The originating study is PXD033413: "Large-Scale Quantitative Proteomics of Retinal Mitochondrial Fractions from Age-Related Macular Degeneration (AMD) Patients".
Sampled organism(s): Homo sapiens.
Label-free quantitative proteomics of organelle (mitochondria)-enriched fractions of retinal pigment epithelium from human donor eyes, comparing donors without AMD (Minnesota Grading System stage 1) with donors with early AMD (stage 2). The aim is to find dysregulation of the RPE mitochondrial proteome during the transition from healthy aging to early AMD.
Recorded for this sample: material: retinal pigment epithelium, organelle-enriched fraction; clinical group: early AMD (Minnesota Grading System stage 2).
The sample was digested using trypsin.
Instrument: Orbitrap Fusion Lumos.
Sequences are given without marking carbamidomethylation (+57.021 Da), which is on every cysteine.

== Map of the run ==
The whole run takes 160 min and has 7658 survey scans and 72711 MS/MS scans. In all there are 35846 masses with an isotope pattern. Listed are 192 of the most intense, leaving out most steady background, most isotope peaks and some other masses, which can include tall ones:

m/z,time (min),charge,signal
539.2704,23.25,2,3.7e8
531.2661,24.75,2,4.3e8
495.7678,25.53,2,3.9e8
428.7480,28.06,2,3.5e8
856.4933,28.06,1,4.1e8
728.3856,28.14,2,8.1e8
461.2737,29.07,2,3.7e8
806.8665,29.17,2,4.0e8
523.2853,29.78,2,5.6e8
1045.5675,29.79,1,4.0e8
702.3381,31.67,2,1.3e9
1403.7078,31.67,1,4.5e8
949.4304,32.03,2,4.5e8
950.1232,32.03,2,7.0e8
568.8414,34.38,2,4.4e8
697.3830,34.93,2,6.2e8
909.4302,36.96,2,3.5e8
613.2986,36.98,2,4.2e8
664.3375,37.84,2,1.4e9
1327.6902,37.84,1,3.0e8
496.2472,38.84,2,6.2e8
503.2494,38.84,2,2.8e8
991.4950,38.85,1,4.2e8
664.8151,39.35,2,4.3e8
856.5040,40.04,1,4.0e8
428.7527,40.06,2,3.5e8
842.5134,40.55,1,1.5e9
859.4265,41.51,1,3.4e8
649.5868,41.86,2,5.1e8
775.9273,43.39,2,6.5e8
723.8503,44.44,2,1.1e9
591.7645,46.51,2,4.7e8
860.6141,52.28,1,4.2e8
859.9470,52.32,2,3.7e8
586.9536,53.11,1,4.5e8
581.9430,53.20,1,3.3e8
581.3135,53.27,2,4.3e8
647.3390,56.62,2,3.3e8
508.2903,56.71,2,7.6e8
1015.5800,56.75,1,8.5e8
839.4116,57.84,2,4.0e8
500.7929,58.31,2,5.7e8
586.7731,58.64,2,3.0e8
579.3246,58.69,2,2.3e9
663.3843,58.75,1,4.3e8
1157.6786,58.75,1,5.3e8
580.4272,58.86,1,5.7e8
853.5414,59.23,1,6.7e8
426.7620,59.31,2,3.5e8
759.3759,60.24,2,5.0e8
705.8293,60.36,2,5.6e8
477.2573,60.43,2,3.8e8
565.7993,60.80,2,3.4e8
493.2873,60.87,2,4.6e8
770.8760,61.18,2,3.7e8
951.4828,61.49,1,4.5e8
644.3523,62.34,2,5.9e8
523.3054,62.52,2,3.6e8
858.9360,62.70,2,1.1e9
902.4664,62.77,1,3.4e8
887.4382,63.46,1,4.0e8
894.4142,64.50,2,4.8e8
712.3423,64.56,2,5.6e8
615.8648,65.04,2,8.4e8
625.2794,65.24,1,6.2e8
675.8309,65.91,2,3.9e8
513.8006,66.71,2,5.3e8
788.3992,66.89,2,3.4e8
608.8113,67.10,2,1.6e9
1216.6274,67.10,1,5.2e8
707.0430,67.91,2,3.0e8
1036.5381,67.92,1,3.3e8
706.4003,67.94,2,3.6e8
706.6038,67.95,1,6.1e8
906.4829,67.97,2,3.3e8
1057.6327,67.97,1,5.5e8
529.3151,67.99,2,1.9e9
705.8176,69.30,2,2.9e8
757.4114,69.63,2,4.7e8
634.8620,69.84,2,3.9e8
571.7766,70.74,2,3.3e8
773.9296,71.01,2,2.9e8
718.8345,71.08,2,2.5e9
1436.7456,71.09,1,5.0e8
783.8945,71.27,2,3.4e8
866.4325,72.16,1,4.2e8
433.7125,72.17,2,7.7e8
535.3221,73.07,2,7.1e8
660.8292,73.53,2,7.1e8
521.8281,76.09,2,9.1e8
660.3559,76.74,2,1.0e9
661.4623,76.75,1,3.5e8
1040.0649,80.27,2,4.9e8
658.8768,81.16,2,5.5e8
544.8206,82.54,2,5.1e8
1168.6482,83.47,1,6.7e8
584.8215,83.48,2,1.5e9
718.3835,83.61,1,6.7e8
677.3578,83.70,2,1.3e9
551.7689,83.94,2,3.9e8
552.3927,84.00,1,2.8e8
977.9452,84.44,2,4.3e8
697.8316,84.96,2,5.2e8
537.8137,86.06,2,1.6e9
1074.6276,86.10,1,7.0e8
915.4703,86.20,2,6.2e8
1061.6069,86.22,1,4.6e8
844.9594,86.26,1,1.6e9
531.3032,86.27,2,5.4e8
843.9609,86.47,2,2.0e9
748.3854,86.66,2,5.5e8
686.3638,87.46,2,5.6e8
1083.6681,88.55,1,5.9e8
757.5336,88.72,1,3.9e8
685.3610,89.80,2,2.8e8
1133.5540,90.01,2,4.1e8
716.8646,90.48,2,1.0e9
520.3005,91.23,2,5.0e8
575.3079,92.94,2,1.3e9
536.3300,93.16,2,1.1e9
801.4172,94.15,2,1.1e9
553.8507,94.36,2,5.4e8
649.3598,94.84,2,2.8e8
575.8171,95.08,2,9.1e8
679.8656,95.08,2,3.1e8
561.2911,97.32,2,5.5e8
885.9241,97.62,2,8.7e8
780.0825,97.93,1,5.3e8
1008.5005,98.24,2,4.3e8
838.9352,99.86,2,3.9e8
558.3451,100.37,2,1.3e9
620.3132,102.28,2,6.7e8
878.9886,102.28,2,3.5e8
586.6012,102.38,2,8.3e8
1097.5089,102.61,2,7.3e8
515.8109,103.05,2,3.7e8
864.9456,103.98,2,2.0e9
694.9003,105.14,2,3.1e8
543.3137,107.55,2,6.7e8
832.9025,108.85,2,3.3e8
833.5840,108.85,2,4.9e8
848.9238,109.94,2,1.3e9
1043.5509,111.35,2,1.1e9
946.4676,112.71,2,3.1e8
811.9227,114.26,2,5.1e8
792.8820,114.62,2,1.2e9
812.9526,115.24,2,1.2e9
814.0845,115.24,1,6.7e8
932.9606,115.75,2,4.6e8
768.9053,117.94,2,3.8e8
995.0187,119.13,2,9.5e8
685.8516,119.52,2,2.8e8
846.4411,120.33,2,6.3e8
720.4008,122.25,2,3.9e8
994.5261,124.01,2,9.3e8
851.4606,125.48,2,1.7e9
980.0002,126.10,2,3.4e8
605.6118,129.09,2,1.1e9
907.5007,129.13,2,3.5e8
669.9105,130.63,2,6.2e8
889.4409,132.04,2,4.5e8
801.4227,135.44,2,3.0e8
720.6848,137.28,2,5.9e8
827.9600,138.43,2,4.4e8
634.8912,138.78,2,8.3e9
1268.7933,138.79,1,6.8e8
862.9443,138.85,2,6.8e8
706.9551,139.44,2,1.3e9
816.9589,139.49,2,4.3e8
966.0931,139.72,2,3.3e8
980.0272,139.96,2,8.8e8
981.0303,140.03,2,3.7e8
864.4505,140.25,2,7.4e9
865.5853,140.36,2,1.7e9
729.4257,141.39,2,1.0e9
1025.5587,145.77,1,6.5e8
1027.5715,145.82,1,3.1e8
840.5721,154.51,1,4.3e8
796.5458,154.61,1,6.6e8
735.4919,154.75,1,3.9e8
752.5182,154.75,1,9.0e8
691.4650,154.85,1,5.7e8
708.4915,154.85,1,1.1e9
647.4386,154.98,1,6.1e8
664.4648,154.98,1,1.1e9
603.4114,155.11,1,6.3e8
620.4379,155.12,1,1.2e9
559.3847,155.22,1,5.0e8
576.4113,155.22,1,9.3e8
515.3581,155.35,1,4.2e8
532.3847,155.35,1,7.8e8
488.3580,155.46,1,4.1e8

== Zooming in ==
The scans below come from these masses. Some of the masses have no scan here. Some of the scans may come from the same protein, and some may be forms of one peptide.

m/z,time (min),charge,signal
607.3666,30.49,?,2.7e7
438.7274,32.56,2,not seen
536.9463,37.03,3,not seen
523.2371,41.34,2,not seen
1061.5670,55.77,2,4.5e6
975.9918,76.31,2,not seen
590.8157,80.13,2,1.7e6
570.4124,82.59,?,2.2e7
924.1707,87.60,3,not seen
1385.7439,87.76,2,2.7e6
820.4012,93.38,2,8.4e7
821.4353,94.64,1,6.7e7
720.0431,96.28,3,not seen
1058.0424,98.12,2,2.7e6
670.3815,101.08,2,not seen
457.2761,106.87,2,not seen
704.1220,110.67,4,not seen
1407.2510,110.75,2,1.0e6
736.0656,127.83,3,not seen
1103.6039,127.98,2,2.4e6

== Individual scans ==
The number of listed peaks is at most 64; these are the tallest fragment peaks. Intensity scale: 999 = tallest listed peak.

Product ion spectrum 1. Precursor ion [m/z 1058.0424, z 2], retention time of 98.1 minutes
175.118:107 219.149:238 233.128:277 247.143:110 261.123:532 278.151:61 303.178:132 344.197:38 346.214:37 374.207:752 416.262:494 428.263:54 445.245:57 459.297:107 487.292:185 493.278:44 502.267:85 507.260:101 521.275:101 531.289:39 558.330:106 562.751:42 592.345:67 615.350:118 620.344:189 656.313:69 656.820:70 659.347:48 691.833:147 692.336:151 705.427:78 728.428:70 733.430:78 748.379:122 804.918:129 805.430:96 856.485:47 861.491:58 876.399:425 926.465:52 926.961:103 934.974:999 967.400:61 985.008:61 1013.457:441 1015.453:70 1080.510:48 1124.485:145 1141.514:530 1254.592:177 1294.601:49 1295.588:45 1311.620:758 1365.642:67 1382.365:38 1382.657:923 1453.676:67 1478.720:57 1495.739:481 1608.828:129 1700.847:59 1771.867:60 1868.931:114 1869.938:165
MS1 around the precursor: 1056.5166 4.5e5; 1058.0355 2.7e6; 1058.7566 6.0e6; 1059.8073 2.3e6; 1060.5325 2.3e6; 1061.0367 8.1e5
Peaks accounted for: 175.118 [y1 +R] | 303.178 [y3 +GA] | 416.262 [y4 +I] | 531.289 [y5 +D] | 659.347 [y6 +Q] | 876.399 [y8 +GC] | 1013.457 [y9 +H] | 1141.514 [y10 +Q] | 1254.592 [y11 +I] | 1311.620 [y12 +G] | 656.313 [y12^2] | 1382.657 [y13 +A] | 691.833 [y13^2] | 1495.739 [y14 +I] | 748.379 [y14^2] | 1608.828 [y15 +L] | 804.918 [y15^2] | 1868.931 [y17 +PY] | 934.974 [y17^2] | 247.143 [b2 +FV] | 344.197 [b3 +P] | 507.260 [b4 +Y] | 620.344 [b5 +L] | 733.430 [b6 +I] | 861.491 [b8 +AG] | 1869.938 [b17] | 1124.485 [y10-NH3] | 562.751 [y10-NH3^2] | 1294.601 [y12-NH3] | 1365.642 [y13-NH3] | 1478.720 [y14-NH3] | 926.465 [b17-H2O^2] | 926.961 [b17-NH3^2] | 219.149 [a2] | 592.345 [a5] | 233.128 [internal PY-CO] | 261.123 [internal PY] | 374.207 [internal PYL] | 487.292 [internal PYLI] | 558.330 [internal PYLIA] | 615.350 [internal PYLIAG] | 656.820 [y12^2 isotope] | 692.336 [y13^2 isotope]
Candidate: FVPYLIAGIQHGCQDIGAR
Assignment confidence: 99%
Source protein: Inosine-5'-monophosphate dehydrogenase 1 (IMPDH1, P20839)

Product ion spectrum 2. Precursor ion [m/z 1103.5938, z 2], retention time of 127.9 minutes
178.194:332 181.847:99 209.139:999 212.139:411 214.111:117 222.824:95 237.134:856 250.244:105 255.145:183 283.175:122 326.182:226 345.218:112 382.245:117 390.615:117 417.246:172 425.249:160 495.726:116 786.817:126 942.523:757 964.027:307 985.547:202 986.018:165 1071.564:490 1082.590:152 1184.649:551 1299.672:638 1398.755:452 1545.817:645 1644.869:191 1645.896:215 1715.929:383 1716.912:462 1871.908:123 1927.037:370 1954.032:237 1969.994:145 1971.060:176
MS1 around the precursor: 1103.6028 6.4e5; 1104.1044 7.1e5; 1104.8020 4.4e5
Peaks accounted for: 417.246 [y3 +EIR] | 942.523 [y8] | 1071.564 [y9 +E] | 1184.649 [y10 +L] | 1299.672 [y11 +D] | 1398.755 [y12 +V] | 1545.817 [y13 +F] | 1644.869 [y14 +V] | 1715.929 [y15 +A] | 237.134 [b2 +HV] | 209.139 [a2]
Candidate: HVPRAVFVDLEPTVIDEIR at M+1
Assignment confidence: 90%
Source protein: Tubulin alpha-4A chain (TUBA4A, P68366)

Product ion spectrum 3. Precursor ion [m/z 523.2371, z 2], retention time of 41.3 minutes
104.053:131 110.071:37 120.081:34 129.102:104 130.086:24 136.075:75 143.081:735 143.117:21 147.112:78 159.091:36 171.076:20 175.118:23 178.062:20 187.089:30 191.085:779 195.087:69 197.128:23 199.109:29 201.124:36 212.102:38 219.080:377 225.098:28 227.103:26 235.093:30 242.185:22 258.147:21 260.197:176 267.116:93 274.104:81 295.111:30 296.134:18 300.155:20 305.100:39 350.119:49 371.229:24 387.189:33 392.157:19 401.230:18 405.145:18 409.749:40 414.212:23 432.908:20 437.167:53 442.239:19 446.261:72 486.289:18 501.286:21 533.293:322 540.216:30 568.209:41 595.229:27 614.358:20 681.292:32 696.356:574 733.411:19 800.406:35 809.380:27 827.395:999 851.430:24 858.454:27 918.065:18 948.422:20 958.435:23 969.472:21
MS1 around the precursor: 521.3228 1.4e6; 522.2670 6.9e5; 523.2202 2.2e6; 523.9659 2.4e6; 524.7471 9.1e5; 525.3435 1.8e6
Peaks accounted for: 147.112 [y1 +K] | 260.197 [y2 +L] | 446.261 [y4 +GE] | 533.293 [y5 +S] | 696.356 [y6 +Y] | 827.395 [y7 +M] | 958.435 [y8 +M] | 219.080 [b2 +SM] | 350.119 [b3 +M] | 129.102 [y1-H2O] | 130.086 [y1-NH3] | 242.185 [y2-H2O] | 371.229 [y3-H2O] | 258.147 [y5-H2O^2] | 809.380 [y7-H2O] | 191.085 [a2] | 267.116 [internal MY-CO] | 274.104 [internal SGE] | 295.111 [internal MY] | 300.155 [internal GEL] | 387.189 [internal SGEL] | 437.167 [internal YSGE] | 104.053 [imm. M] | 136.075 [imm. Y]
Candidate: SMMYSGELK
Assignment confidence: 95%
Source protein: Inosine-5'-monophosphate dehydrogenase 1 (IMPDH1, P20839)

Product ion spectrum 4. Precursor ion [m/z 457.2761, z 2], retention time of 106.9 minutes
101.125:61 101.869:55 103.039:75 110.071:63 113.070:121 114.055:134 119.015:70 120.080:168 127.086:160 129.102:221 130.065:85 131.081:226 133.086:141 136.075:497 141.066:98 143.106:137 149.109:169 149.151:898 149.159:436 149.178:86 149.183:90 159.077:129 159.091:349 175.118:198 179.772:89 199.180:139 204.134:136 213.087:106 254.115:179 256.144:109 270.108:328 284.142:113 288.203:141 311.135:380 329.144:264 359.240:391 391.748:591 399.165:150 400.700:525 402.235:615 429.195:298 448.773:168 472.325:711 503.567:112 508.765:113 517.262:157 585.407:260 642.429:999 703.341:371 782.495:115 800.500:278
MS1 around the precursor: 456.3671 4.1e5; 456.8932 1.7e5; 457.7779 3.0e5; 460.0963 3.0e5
Peaks accounted for: 175.118 [y1 +R] | 288.203 [y2 +L] | 359.240 [y3 +A] | 472.325 [y4 +L] | 585.407 [y5 +L] | 642.429 [y6 +G] | 800.500 [y8 +GT] | 114.055 [b1 +(ac)-A] | 329.144 [b4 +GTG] | 782.495 [y8-H2O] | 391.748 [y8-H2O^2] | 254.115 [b3-H2O] | 311.135 [b4-H2O]
Candidate: (ac)-AGTGLLALR
Assignment confidence: 99%
Source protein: Alpha-ketoglutarate-dependent dioxygenase alkB homolog 7, mitochondrial (ALKBH7, Q9BT30)

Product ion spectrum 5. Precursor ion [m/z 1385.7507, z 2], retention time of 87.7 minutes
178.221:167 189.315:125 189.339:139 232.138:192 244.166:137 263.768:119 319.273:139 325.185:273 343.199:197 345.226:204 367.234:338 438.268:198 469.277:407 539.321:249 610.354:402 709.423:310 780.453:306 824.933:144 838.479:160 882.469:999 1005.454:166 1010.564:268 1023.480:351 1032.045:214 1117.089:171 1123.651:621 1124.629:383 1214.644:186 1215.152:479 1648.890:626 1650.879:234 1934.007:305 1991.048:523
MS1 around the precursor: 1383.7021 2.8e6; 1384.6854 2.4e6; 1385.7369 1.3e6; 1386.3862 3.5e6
Peaks accounted for: 244.166 [y2 +PK] | 469.277 [y4 +PQ] | 882.469 [y8] | 1010.564 [y9 +K] | 1123.651 [y10 +L] | 1648.890 [y15] | 1934.007 [y18 +PST] | 1991.048 [y19 +G] | 1214.644 [y24^2] | 343.199 [b4] | 539.321 [b6 +PV] | 610.354 [b7 +A] | 709.423 [b8 +V] | 780.453 [b9 +A] | 325.185 [b4-H2O] | 367.234 [internal PVAV] | 438.268 [internal PVAVA] | 1215.152 [y24^2 isotope]
Candidate: AGITPVAVAGPSTPLEADLKPSQTPQPK
Assignment confidence: 90%
Source protein: Receptor expression-enhancing protein 6 (REEP6, Q96HR9)

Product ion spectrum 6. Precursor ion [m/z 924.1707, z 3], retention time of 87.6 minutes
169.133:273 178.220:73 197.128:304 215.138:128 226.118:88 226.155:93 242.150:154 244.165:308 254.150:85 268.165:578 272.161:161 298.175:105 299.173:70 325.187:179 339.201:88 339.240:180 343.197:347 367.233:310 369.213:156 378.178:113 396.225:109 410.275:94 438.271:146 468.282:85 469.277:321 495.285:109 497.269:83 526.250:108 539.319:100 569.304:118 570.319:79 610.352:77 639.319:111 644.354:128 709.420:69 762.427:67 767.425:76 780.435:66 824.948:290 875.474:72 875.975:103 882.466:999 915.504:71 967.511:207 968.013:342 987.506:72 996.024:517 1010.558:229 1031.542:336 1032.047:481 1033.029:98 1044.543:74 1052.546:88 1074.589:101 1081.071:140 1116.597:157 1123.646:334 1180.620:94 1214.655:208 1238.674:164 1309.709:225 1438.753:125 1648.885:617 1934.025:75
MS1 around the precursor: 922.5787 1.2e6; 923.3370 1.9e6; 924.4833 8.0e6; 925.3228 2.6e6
The same neutral mass as scan 5, at another charge and at about the same time. Shared peaks include that scan's y2, y4, y8, y9, y10, y15, y18 and y24^2.
Peaks accounted for: 244.165 [y2 +PK] | 469.277 [y4 +PQ] | 570.319 [y5 +T] | 882.466 [y8 +PSQ] | 1010.558 [y9 +K] | 1123.646 [y10 +L] | 1238.674 [y11 +D] | 1309.709 [y12 +A] | 1438.753 [y13 +E] | 1648.885 [y15 +PL] | 824.948 [y15^2] | 875.474 [y16^2 +T] | 1934.025 [y18 +PS] | 967.511 [y18^2] | 996.024 [y19^2 +G] | 1031.542 [y20^2 +A] | 1081.071 [y21^2 +V] | 1116.597 [y22^2 +A] | 1214.655 [y24^2 +PV] | 242.150 [b3 +AGI] | 343.197 [b4 +T] | 539.319 [b6 +PV] | 610.352 [b7 +A] | 709.420 [b8 +V] | 226.155 [y2-H2O] | 497.269 [y9-NH3^2] | 987.506 [y19-NH3^2] | 325.187 [b4-H2O] | 169.133 [internal PV-CO] | 197.128 [internal PV] | 215.138 [internal IT] | 226.118 [internal PQ] | 254.150 [internal GIT-H2O] | 268.165 [internal PVA] | 272.161 [internal GIT] | 298.175 [internal TPV] | 299.173 [internal AVAG] | 339.240 [internal LKP] | 367.233 [internal PVAV] | 369.213 [internal GITP] | 438.271 [internal PVAVA] | 526.250 [internal PLEAD] | 875.975 [y16^2 isotope] | 968.013 [y18^2 isotope] | 1032.047 [y20^2 isotope]
Candidate: AGITPVAVAGPSTPLEADLKPSQTPQPK
Assignment confidence: 99%
Source protein: Receptor expression-enhancing protein 6 (REEP6, Q96HR9)

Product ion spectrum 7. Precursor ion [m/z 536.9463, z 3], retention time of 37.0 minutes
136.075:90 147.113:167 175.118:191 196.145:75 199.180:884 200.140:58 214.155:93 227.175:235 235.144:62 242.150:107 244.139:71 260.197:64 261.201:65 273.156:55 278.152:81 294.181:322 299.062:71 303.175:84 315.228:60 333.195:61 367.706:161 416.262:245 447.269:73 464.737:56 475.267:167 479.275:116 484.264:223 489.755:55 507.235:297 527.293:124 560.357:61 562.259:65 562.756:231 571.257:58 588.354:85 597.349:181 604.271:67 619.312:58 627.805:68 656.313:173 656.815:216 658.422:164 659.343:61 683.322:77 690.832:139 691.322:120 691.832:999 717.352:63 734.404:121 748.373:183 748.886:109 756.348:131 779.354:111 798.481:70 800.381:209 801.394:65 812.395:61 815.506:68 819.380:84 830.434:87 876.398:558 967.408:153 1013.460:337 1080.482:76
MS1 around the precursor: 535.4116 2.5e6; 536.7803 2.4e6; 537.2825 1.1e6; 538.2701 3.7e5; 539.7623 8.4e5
Compared with scan 1, the neutral mass is about 506.25 Da lighter. The peaks in common include scan 1's y3, y4, y6, y8, y9, y12^2, y13^2 and y14^2. Shifted by that mass: scan 1's b6 to 227.175 (b2 here).
Peaks accounted for: 175.118 [y1 +R] | 303.175 [y3 +GA] | 416.262 [y4 +I] | 659.343 [y6 +QD] | 819.380 [y7 +C] | 876.398 [y8 +G] | 1013.460 [y9 +H] | 507.235 [y9^2] | 571.257 [y10^2 +Q] | 627.805 [y11^2 +I] | 656.313 [y12^2 +G] | 691.832 [y13^2 +A] | 748.373 [y14^2 +I] | 227.175 [b2 +LI] | 562.259 [y10-H2O^2] | 562.756 [y10-NH3^2] | 683.322 [y13-NH3^2] | 199.180 [a2] | 214.155 [internal IQ-CO] | 242.150 [internal IQ] | 656.815 [y12^2 isotope]
Candidate: LIAGIQHGCQDIGAR
Assignment confidence: 99%
Source protein: Inosine-5'-monophosphate dehydrogenase 1 (IMPDH1, P20839)

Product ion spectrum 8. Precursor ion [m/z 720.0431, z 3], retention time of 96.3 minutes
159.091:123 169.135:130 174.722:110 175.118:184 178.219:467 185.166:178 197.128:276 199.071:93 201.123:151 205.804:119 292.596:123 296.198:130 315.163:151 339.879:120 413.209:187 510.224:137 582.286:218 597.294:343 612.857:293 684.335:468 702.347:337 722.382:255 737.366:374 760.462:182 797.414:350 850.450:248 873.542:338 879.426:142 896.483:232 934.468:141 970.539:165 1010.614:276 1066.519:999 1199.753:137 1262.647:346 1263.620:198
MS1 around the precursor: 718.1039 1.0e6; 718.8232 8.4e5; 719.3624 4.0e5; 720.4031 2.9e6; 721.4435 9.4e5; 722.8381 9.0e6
Peaks accounted for: 413.209 [y4] | 597.294 [y6 +PS] | 684.335 [y7 +S] | 797.414 [y8 +L] | 896.483 [y9 +V] | 737.366 [b6] | 850.450 [b7 +I] | 1066.519 [b9 +TD] | 582.286 [b10^2 +P] | 1262.647 [b11 +V] | 934.468 [b8-NH3] | 169.135 [internal PV-CO] | 197.128 [internal PV] | 201.123 [internal LS] | 296.198 [internal PVV]
Candidate: KFEQGFITDPVVLSPSHTVG
Assignment confidence: 90%
Source protein: Inosine-5'-monophosphate dehydrogenase 1 (IMPDH1, P20839)

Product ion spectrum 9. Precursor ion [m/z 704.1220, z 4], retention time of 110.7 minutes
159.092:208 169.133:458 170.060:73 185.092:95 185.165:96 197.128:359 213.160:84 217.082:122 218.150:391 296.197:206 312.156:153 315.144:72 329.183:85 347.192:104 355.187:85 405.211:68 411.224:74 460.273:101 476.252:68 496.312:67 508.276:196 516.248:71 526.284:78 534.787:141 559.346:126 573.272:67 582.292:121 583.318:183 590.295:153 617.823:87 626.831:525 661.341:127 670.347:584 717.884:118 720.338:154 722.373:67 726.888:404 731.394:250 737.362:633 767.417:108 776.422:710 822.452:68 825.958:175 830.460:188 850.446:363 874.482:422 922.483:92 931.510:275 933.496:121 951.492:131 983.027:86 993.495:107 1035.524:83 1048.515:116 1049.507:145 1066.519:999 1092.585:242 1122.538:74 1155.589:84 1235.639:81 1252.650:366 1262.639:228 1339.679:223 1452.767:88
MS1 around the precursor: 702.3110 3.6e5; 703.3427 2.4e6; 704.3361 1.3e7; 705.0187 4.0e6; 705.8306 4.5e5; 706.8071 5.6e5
Relative to scan 8, the neutral mass is about 655.35 Da heavier. The peaks in common include that scan's b6, b7, b9, b10^2 and b11. Shifted by that mass: that scan's y6 to 1252.650 (y12 here), y7 to 1339.679 (y13 here), y8 to 1452.767 (y14 here).
Peaks accounted for: 218.150 [y2 +AK] | 347.192 [y3 +E] | 460.273 [y4 +L] | 559.346 [y5 +V] | 731.394 [y7 +GD] | 830.460 [y8 +V] | 931.510 [y9 +T] | 534.787 [y10^2 +H] | 1155.589 [y11 +S] | 1252.650 [y12 +P] | 626.831 [y12^2] | 1339.679 [y13 +S] | 670.347 [y13^2] | 1452.767 [y14 +L] | 726.888 [y14^2] | 776.422 [y15^2 +V] | 825.958 [y16^2 +V] | 874.482 [y17^2 +P] | 583.318 [y17^3] | 405.211 [b3 +KFE] | 590.295 [b5 +QG] | 737.362 [b6 +F] | 850.446 [b7 +I] | 951.492 [b8 +T] | 476.252 [b8^2] | 1066.519 [b9 +D] | 582.292 [b10^2 +P] | 1262.639 [b11 +V] | 329.183 [y3-H2O] | 617.823 [y12-H2O^2] | 661.341 [y13-H2O^2] | 717.884 [y14-H2O^2] | 767.417 [y15-H2O^2] | 516.248 [b4-NH3] | 573.272 [b5-NH3] | 720.338 [b6-NH3] | 1048.515 [b9-H2O] | 822.452 [a7] | 169.133 [internal PV-CO] | 185.092 [internal SP] | 185.165 [internal VL-CO] | 197.128 [internal PV] | 213.160 [internal VL] | 217.082 [internal TD] | 296.197 [internal PVV] | 312.156 [internal DPV] | 411.224 [internal DPVV] | 496.312 [internal PVVLS]
Candidate: KFEQGFITDPVVLSPSHTVGDVLEAK
Assignment confidence: 99%
Source protein: Inosine-5'-monophosphate dehydrogenase 1 (IMPDH1, P20839)

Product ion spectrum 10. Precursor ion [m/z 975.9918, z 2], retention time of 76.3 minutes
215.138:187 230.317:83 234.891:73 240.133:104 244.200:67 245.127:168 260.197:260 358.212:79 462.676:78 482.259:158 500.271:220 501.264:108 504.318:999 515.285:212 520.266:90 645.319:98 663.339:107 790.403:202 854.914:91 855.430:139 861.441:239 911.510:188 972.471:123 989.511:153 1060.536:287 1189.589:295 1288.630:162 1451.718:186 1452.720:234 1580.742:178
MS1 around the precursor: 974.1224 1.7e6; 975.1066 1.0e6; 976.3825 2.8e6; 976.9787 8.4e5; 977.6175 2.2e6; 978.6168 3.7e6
Peaks accounted for: 260.197 [y2 +LK] | 504.318 [y4 +PF] | 790.403 [y7 +GND] | 861.441 [y8 +A] | 989.511 [y9 +Q] | 1060.536 [y10 +A] | 1189.589 [y11 +E] | 1288.630 [y12 +V] | 1451.718 [y13 +Y] | 1580.742 [y14 +E] | 854.914 [y15^2 +K] | 500.271 [b4] | 663.339 [b5 +Y] | 972.471 [y9-NH3] | 482.259 [b4-H2O] | 645.319 [b5-H2O] | 215.138 [a2] | 245.127 [internal PF] | 358.212 [internal PFL] | 1452.720 [y13 isotope]
Candidate: EIKEYVEAQAGNDPFLK
Assignment confidence: 99%
Source protein: Guanine nucleotide-binding protein G(I)/G(S)/G(O) subunit gamma-T2 (GNGT2, O14610)

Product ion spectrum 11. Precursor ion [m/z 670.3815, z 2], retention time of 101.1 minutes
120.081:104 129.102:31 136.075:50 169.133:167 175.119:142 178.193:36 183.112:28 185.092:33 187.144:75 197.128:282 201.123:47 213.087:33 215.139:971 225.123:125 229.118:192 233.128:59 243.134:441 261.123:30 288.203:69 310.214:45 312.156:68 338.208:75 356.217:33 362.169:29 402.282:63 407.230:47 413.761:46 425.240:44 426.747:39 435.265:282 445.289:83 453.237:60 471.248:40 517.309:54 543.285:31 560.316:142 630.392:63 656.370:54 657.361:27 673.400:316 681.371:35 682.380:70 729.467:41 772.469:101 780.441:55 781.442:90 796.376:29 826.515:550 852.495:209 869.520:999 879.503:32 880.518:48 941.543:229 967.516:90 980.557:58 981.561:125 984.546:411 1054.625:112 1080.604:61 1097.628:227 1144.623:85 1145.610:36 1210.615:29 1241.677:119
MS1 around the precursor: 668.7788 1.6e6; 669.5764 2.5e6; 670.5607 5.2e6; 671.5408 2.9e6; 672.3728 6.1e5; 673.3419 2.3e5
Peaks accounted for: 175.119 [y1 +R] | 288.203 [y2 +I] | 445.289 [y3 +R(cit)] | 560.316 [y4 +D] | 673.400 [y5 +L] | 772.469 [y6 +V] | 869.520 [y7 +P] | 435.265 [y7^2] | 984.546 [y8 +D] | 1097.628 [y9 +I] | 243.134 [b2 +EI] | 356.217 [b3 +I] | 471.248 [b4 +D] | 543.285 [y4-NH3] | 656.370 [y5-NH3] | 852.495 [y7-NH3] | 426.747 [y7-NH3^2] | 967.516 [y8-NH3] | 1080.604 [y9-NH3] | 225.123 [b2-H2O] | 338.208 [b3-H2O] | 453.237 [b4-H2O] | 215.139 [a2] | 169.133 [internal PV-CO] | 185.092 [internal DP-CO] | 197.128 [internal PV] | 201.123 [internal ID-CO] | 213.087 [internal DP] | 229.118 [internal ID] | 310.214 [internal PVL] | 312.156 [internal DPV] | 425.240 [internal IDPV]
Candidate: EIIDPVLDR(cit)IR
Assignment confidence: 90%
Source protein: Tubulin alpha-4A chain (TUBA4A, P68366)

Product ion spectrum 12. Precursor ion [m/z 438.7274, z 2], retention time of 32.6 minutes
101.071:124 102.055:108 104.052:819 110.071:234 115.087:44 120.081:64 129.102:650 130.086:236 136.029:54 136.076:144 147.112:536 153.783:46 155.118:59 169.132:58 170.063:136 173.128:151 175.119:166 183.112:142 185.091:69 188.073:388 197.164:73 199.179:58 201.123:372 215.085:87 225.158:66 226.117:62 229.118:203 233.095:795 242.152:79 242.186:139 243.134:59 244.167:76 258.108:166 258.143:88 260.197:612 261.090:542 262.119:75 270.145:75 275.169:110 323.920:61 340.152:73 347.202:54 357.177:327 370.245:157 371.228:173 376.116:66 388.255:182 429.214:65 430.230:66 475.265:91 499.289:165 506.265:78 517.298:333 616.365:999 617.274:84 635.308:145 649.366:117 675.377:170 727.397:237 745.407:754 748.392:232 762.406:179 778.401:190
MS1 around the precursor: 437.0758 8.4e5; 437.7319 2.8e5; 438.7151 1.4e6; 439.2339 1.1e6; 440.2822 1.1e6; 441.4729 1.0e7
Peaks accounted for: 147.112 [y1 +K] | 260.197 [y2 +L] | 388.255 [y3 +Q] | 517.298 [y4 +E] | 616.365 [y5 +V] | 745.407 [y6 +E] | 261.090 [b2 +ME] | 129.102 [y1-H2O] | 130.086 [y1-NH3] | 242.186 [y2-H2O] | 370.245 [y3-H2O] | 371.228 [y3-NH3] | 499.289 [y4-H2O] | 727.397 [y6-H2O] | 233.095 [a2] | 201.123 [internal EV-CO] | 229.118 [internal EV] | 258.108 [internal EQ] | 357.177 [internal VEQ] | 101.071 [imm. Q] | 102.055 [imm. E] | 104.052 [imm. M]
Candidate: MEVEQLK
Assignment confidence: 99%
Source protein: Guanine nucleotide-binding protein G(I)/G(S)/G(O) subunit gamma-T2 (GNGT2, O14610)

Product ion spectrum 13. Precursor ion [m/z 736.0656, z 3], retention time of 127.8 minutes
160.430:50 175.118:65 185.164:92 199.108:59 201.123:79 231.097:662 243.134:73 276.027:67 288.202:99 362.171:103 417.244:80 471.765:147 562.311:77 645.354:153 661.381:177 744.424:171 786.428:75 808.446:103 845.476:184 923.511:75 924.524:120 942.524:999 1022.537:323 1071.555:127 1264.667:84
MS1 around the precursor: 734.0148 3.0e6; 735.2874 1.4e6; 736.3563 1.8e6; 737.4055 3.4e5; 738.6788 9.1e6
Peaks accounted for: 175.118 [y1 +R] | 288.202 [y2 +I] | 417.244 [y3 +E] | 645.354 [y5 +ID] | 744.424 [y6 +V] | 845.476 [y7 +T] | 942.524 [y8 +P] | 471.765 [y8^2] | 1071.555 [y9 +E] | 562.311 [b5] | 661.381 [b6 +V] | 808.446 [b7 +F] | 1022.537 [b9 +VD] | 1264.667 [b11 +LE] | 924.524 [y8-H2O] | 199.108 [internal PT] | 201.123 [internal TV] | 243.134 [internal LE] | 362.171 [internal FVD]
Candidate: HVPR(cit)AVFVDLEPTVIDEIR
Assignment confidence: 90%
Source protein: Tubulin alpha-4A chain (TUBA4A, P68366)

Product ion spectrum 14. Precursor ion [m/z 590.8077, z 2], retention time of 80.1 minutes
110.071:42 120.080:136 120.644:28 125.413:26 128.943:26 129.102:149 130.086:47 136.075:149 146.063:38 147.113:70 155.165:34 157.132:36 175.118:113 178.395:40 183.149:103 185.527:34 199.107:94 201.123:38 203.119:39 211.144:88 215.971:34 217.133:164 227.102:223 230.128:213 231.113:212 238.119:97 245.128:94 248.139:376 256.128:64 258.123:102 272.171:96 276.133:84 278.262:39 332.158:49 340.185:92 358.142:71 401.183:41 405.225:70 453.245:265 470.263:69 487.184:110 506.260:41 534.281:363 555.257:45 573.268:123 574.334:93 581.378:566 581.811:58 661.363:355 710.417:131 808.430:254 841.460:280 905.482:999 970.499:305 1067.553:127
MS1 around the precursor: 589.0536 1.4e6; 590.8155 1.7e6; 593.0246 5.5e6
Peaks accounted for: 175.118 [y1 +R] | 574.334 [y5] | 661.363 [y6 +S] | 808.430 [y7 +F] | 905.482 [y8 +P] | 453.245 [y8^2] | 276.133 [b2 +QF] | 258.123 [b2-H2O] | 248.139 [a2] | 581.811 [precursor-H2O^2] | 332.158 [internal PFS] | 120.080 [imm. F]
Candidate: QFPFSSALQR
Assignment confidence: 99%
Source protein: Polyamine-transporting ATPase 13A3 (ATP13A3, Q9H7F0) (or a close relative)

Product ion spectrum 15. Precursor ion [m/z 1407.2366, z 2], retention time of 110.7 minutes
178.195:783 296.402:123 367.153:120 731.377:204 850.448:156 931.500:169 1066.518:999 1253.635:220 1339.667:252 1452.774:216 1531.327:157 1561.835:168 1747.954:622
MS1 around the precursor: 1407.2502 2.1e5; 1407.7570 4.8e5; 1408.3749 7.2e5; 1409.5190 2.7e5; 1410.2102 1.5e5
The same neutral mass as scan 9, in a different charge state and at about the same time. Shared peaks include scan 9's b7, b9, y9, y13 and y14.
Peaks accounted for: 931.500 [y9] | 1339.667 [y13] | 1452.774 [y14 +L] | 1747.954 [y17 +PVV] | 850.448 [b7] | 1066.518 [b9 +TD] | 1561.835 [b14]
Candidate: KFEQGFITDPVVLSPSHTVGDVLEAK
Assignment confidence: 60%
Source protein: Inosine-5'-monophosphate dehydrogenase 1 (IMPDH1, P20839), if the peptide is right

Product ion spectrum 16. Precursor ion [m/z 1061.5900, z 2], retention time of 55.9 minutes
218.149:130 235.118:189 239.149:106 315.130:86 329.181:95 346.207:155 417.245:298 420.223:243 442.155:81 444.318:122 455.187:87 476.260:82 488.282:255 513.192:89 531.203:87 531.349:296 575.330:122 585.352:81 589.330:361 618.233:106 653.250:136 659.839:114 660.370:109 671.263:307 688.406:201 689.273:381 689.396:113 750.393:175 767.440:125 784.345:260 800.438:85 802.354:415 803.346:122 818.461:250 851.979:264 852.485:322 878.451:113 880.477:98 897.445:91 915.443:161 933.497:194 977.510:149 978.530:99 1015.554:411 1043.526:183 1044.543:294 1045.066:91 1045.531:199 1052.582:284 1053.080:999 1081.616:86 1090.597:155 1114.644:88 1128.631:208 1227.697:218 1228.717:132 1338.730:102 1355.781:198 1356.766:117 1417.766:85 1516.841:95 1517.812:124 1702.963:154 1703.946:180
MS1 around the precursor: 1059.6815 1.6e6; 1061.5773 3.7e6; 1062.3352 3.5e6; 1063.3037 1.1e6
Peaks accounted for: 218.149 [y2 +AK] | 346.207 [y3 +Q] | 417.245 [y4 +A] | 488.282 [y5 +A] | 589.330 [y6 +T] | 688.406 [y7 +V] | 1015.554 [y11] | 1128.631 [y12 +I] | 1227.697 [y13 +V] | 1355.781 [y14 +Q] | 1702.963 [y17 +PHL] | 851.979 [y17^2] | 933.497 [y18^2 +Y] | 420.223 [b3 +QKY] | 767.440 [b14^2] | 329.181 [y3-NH3] | 1338.730 [y14-NH3] | 239.149 [b2-H2O] | 750.393 [b6-NH3] | 878.451 [b7-NH3] | 977.510 [b8-NH3] | 1090.597 [b9-NH3] | 659.839 [b12-NH3^2] | 1417.766 [b13-NH3] | 1516.841 [b14-NH3] | 880.477 [b17-NH3^2] | 1052.582 [precursor-H2O^2] | 1053.080 [precursor-NH3^2] | 235.118 [internal PH] | 476.260 [internal PHLQ] | 575.330 [internal PHLQV] | 852.485 [y17^2 isotope]
Candidate: QKYPHLQVIGGNVVTAAQAK
Assignment confidence: 99%
Source protein: Inosine-5'-monophosphate dehydrogenase 1 (IMPDH1, P20839)

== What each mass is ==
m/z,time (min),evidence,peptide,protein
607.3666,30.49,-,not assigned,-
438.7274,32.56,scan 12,MEVEQLK,GNGT2
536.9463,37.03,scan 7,LIAGIQHGCQDIGAR,IMPDH1
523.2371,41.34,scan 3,SMMYSGELK,IMPDH1
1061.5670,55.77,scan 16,QKYPHLQVIGGNVVTAAQAK,IMPDH1
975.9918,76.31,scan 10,EIKEYVEAQAGNDPFLK,GNGT2
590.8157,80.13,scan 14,QFPFSSALQR,ATP13A3 (or a close relative)
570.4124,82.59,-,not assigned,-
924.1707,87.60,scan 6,AGITPVAVAGPSTPLEADLKPSQTPQPK,REEP6
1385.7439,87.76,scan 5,AGITPVAVAGPSTPLEADLKPSQTPQPK,REEP6
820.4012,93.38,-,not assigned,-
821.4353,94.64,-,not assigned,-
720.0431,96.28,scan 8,KFEQGFITDPVVLSPSHTVG,IMPDH1
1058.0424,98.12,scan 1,FVPYLIAGIQHGCQDIGAR,IMPDH1
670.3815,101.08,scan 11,EIIDPVLDR(cit)IR,TUBA4A
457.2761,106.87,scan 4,(ac)-AGTGLLALR,ALKBH7
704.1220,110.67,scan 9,KFEQGFITDPVVLSPSHTVGDVLEAK,IMPDH1
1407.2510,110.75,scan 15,KFEQGFITDPVVLSPSHTVGDVLEAK (uncertain),"IMPDH1, if the peptide is right"
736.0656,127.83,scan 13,HVPR(cit)AVFVDLEPTVIDEIR,TUBA4A
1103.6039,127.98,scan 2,HVPRAVFVDLEPTVIDEIR at M+1,TUBA4A

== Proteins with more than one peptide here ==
- Scans 1, 3, 7, 8, 9 and 16: 6 peptides of Inosine-5'-monophosphate dehydrogenase 1 (IMPDH1, P20839). These scans cover residues 109-134, 292-311, 456-474 and 481-489 of its 514 residues. Scan 15 may belong here too.
- Scans 2, 11 and 13: 2 peptides of Tubulin alpha-4A chain (TUBA4A, P68366). These scans cover residues 61-79 and 113-123 of its 448 residues.
- Scans 10 and 12: 2 peptides of Guanine nucleotide-binding protein G(I)/G(S)/G(O) subunit gamma-T2 (GNGT2, O14610). These scans cover residues 13-19 and 35-51 of its 69 residues.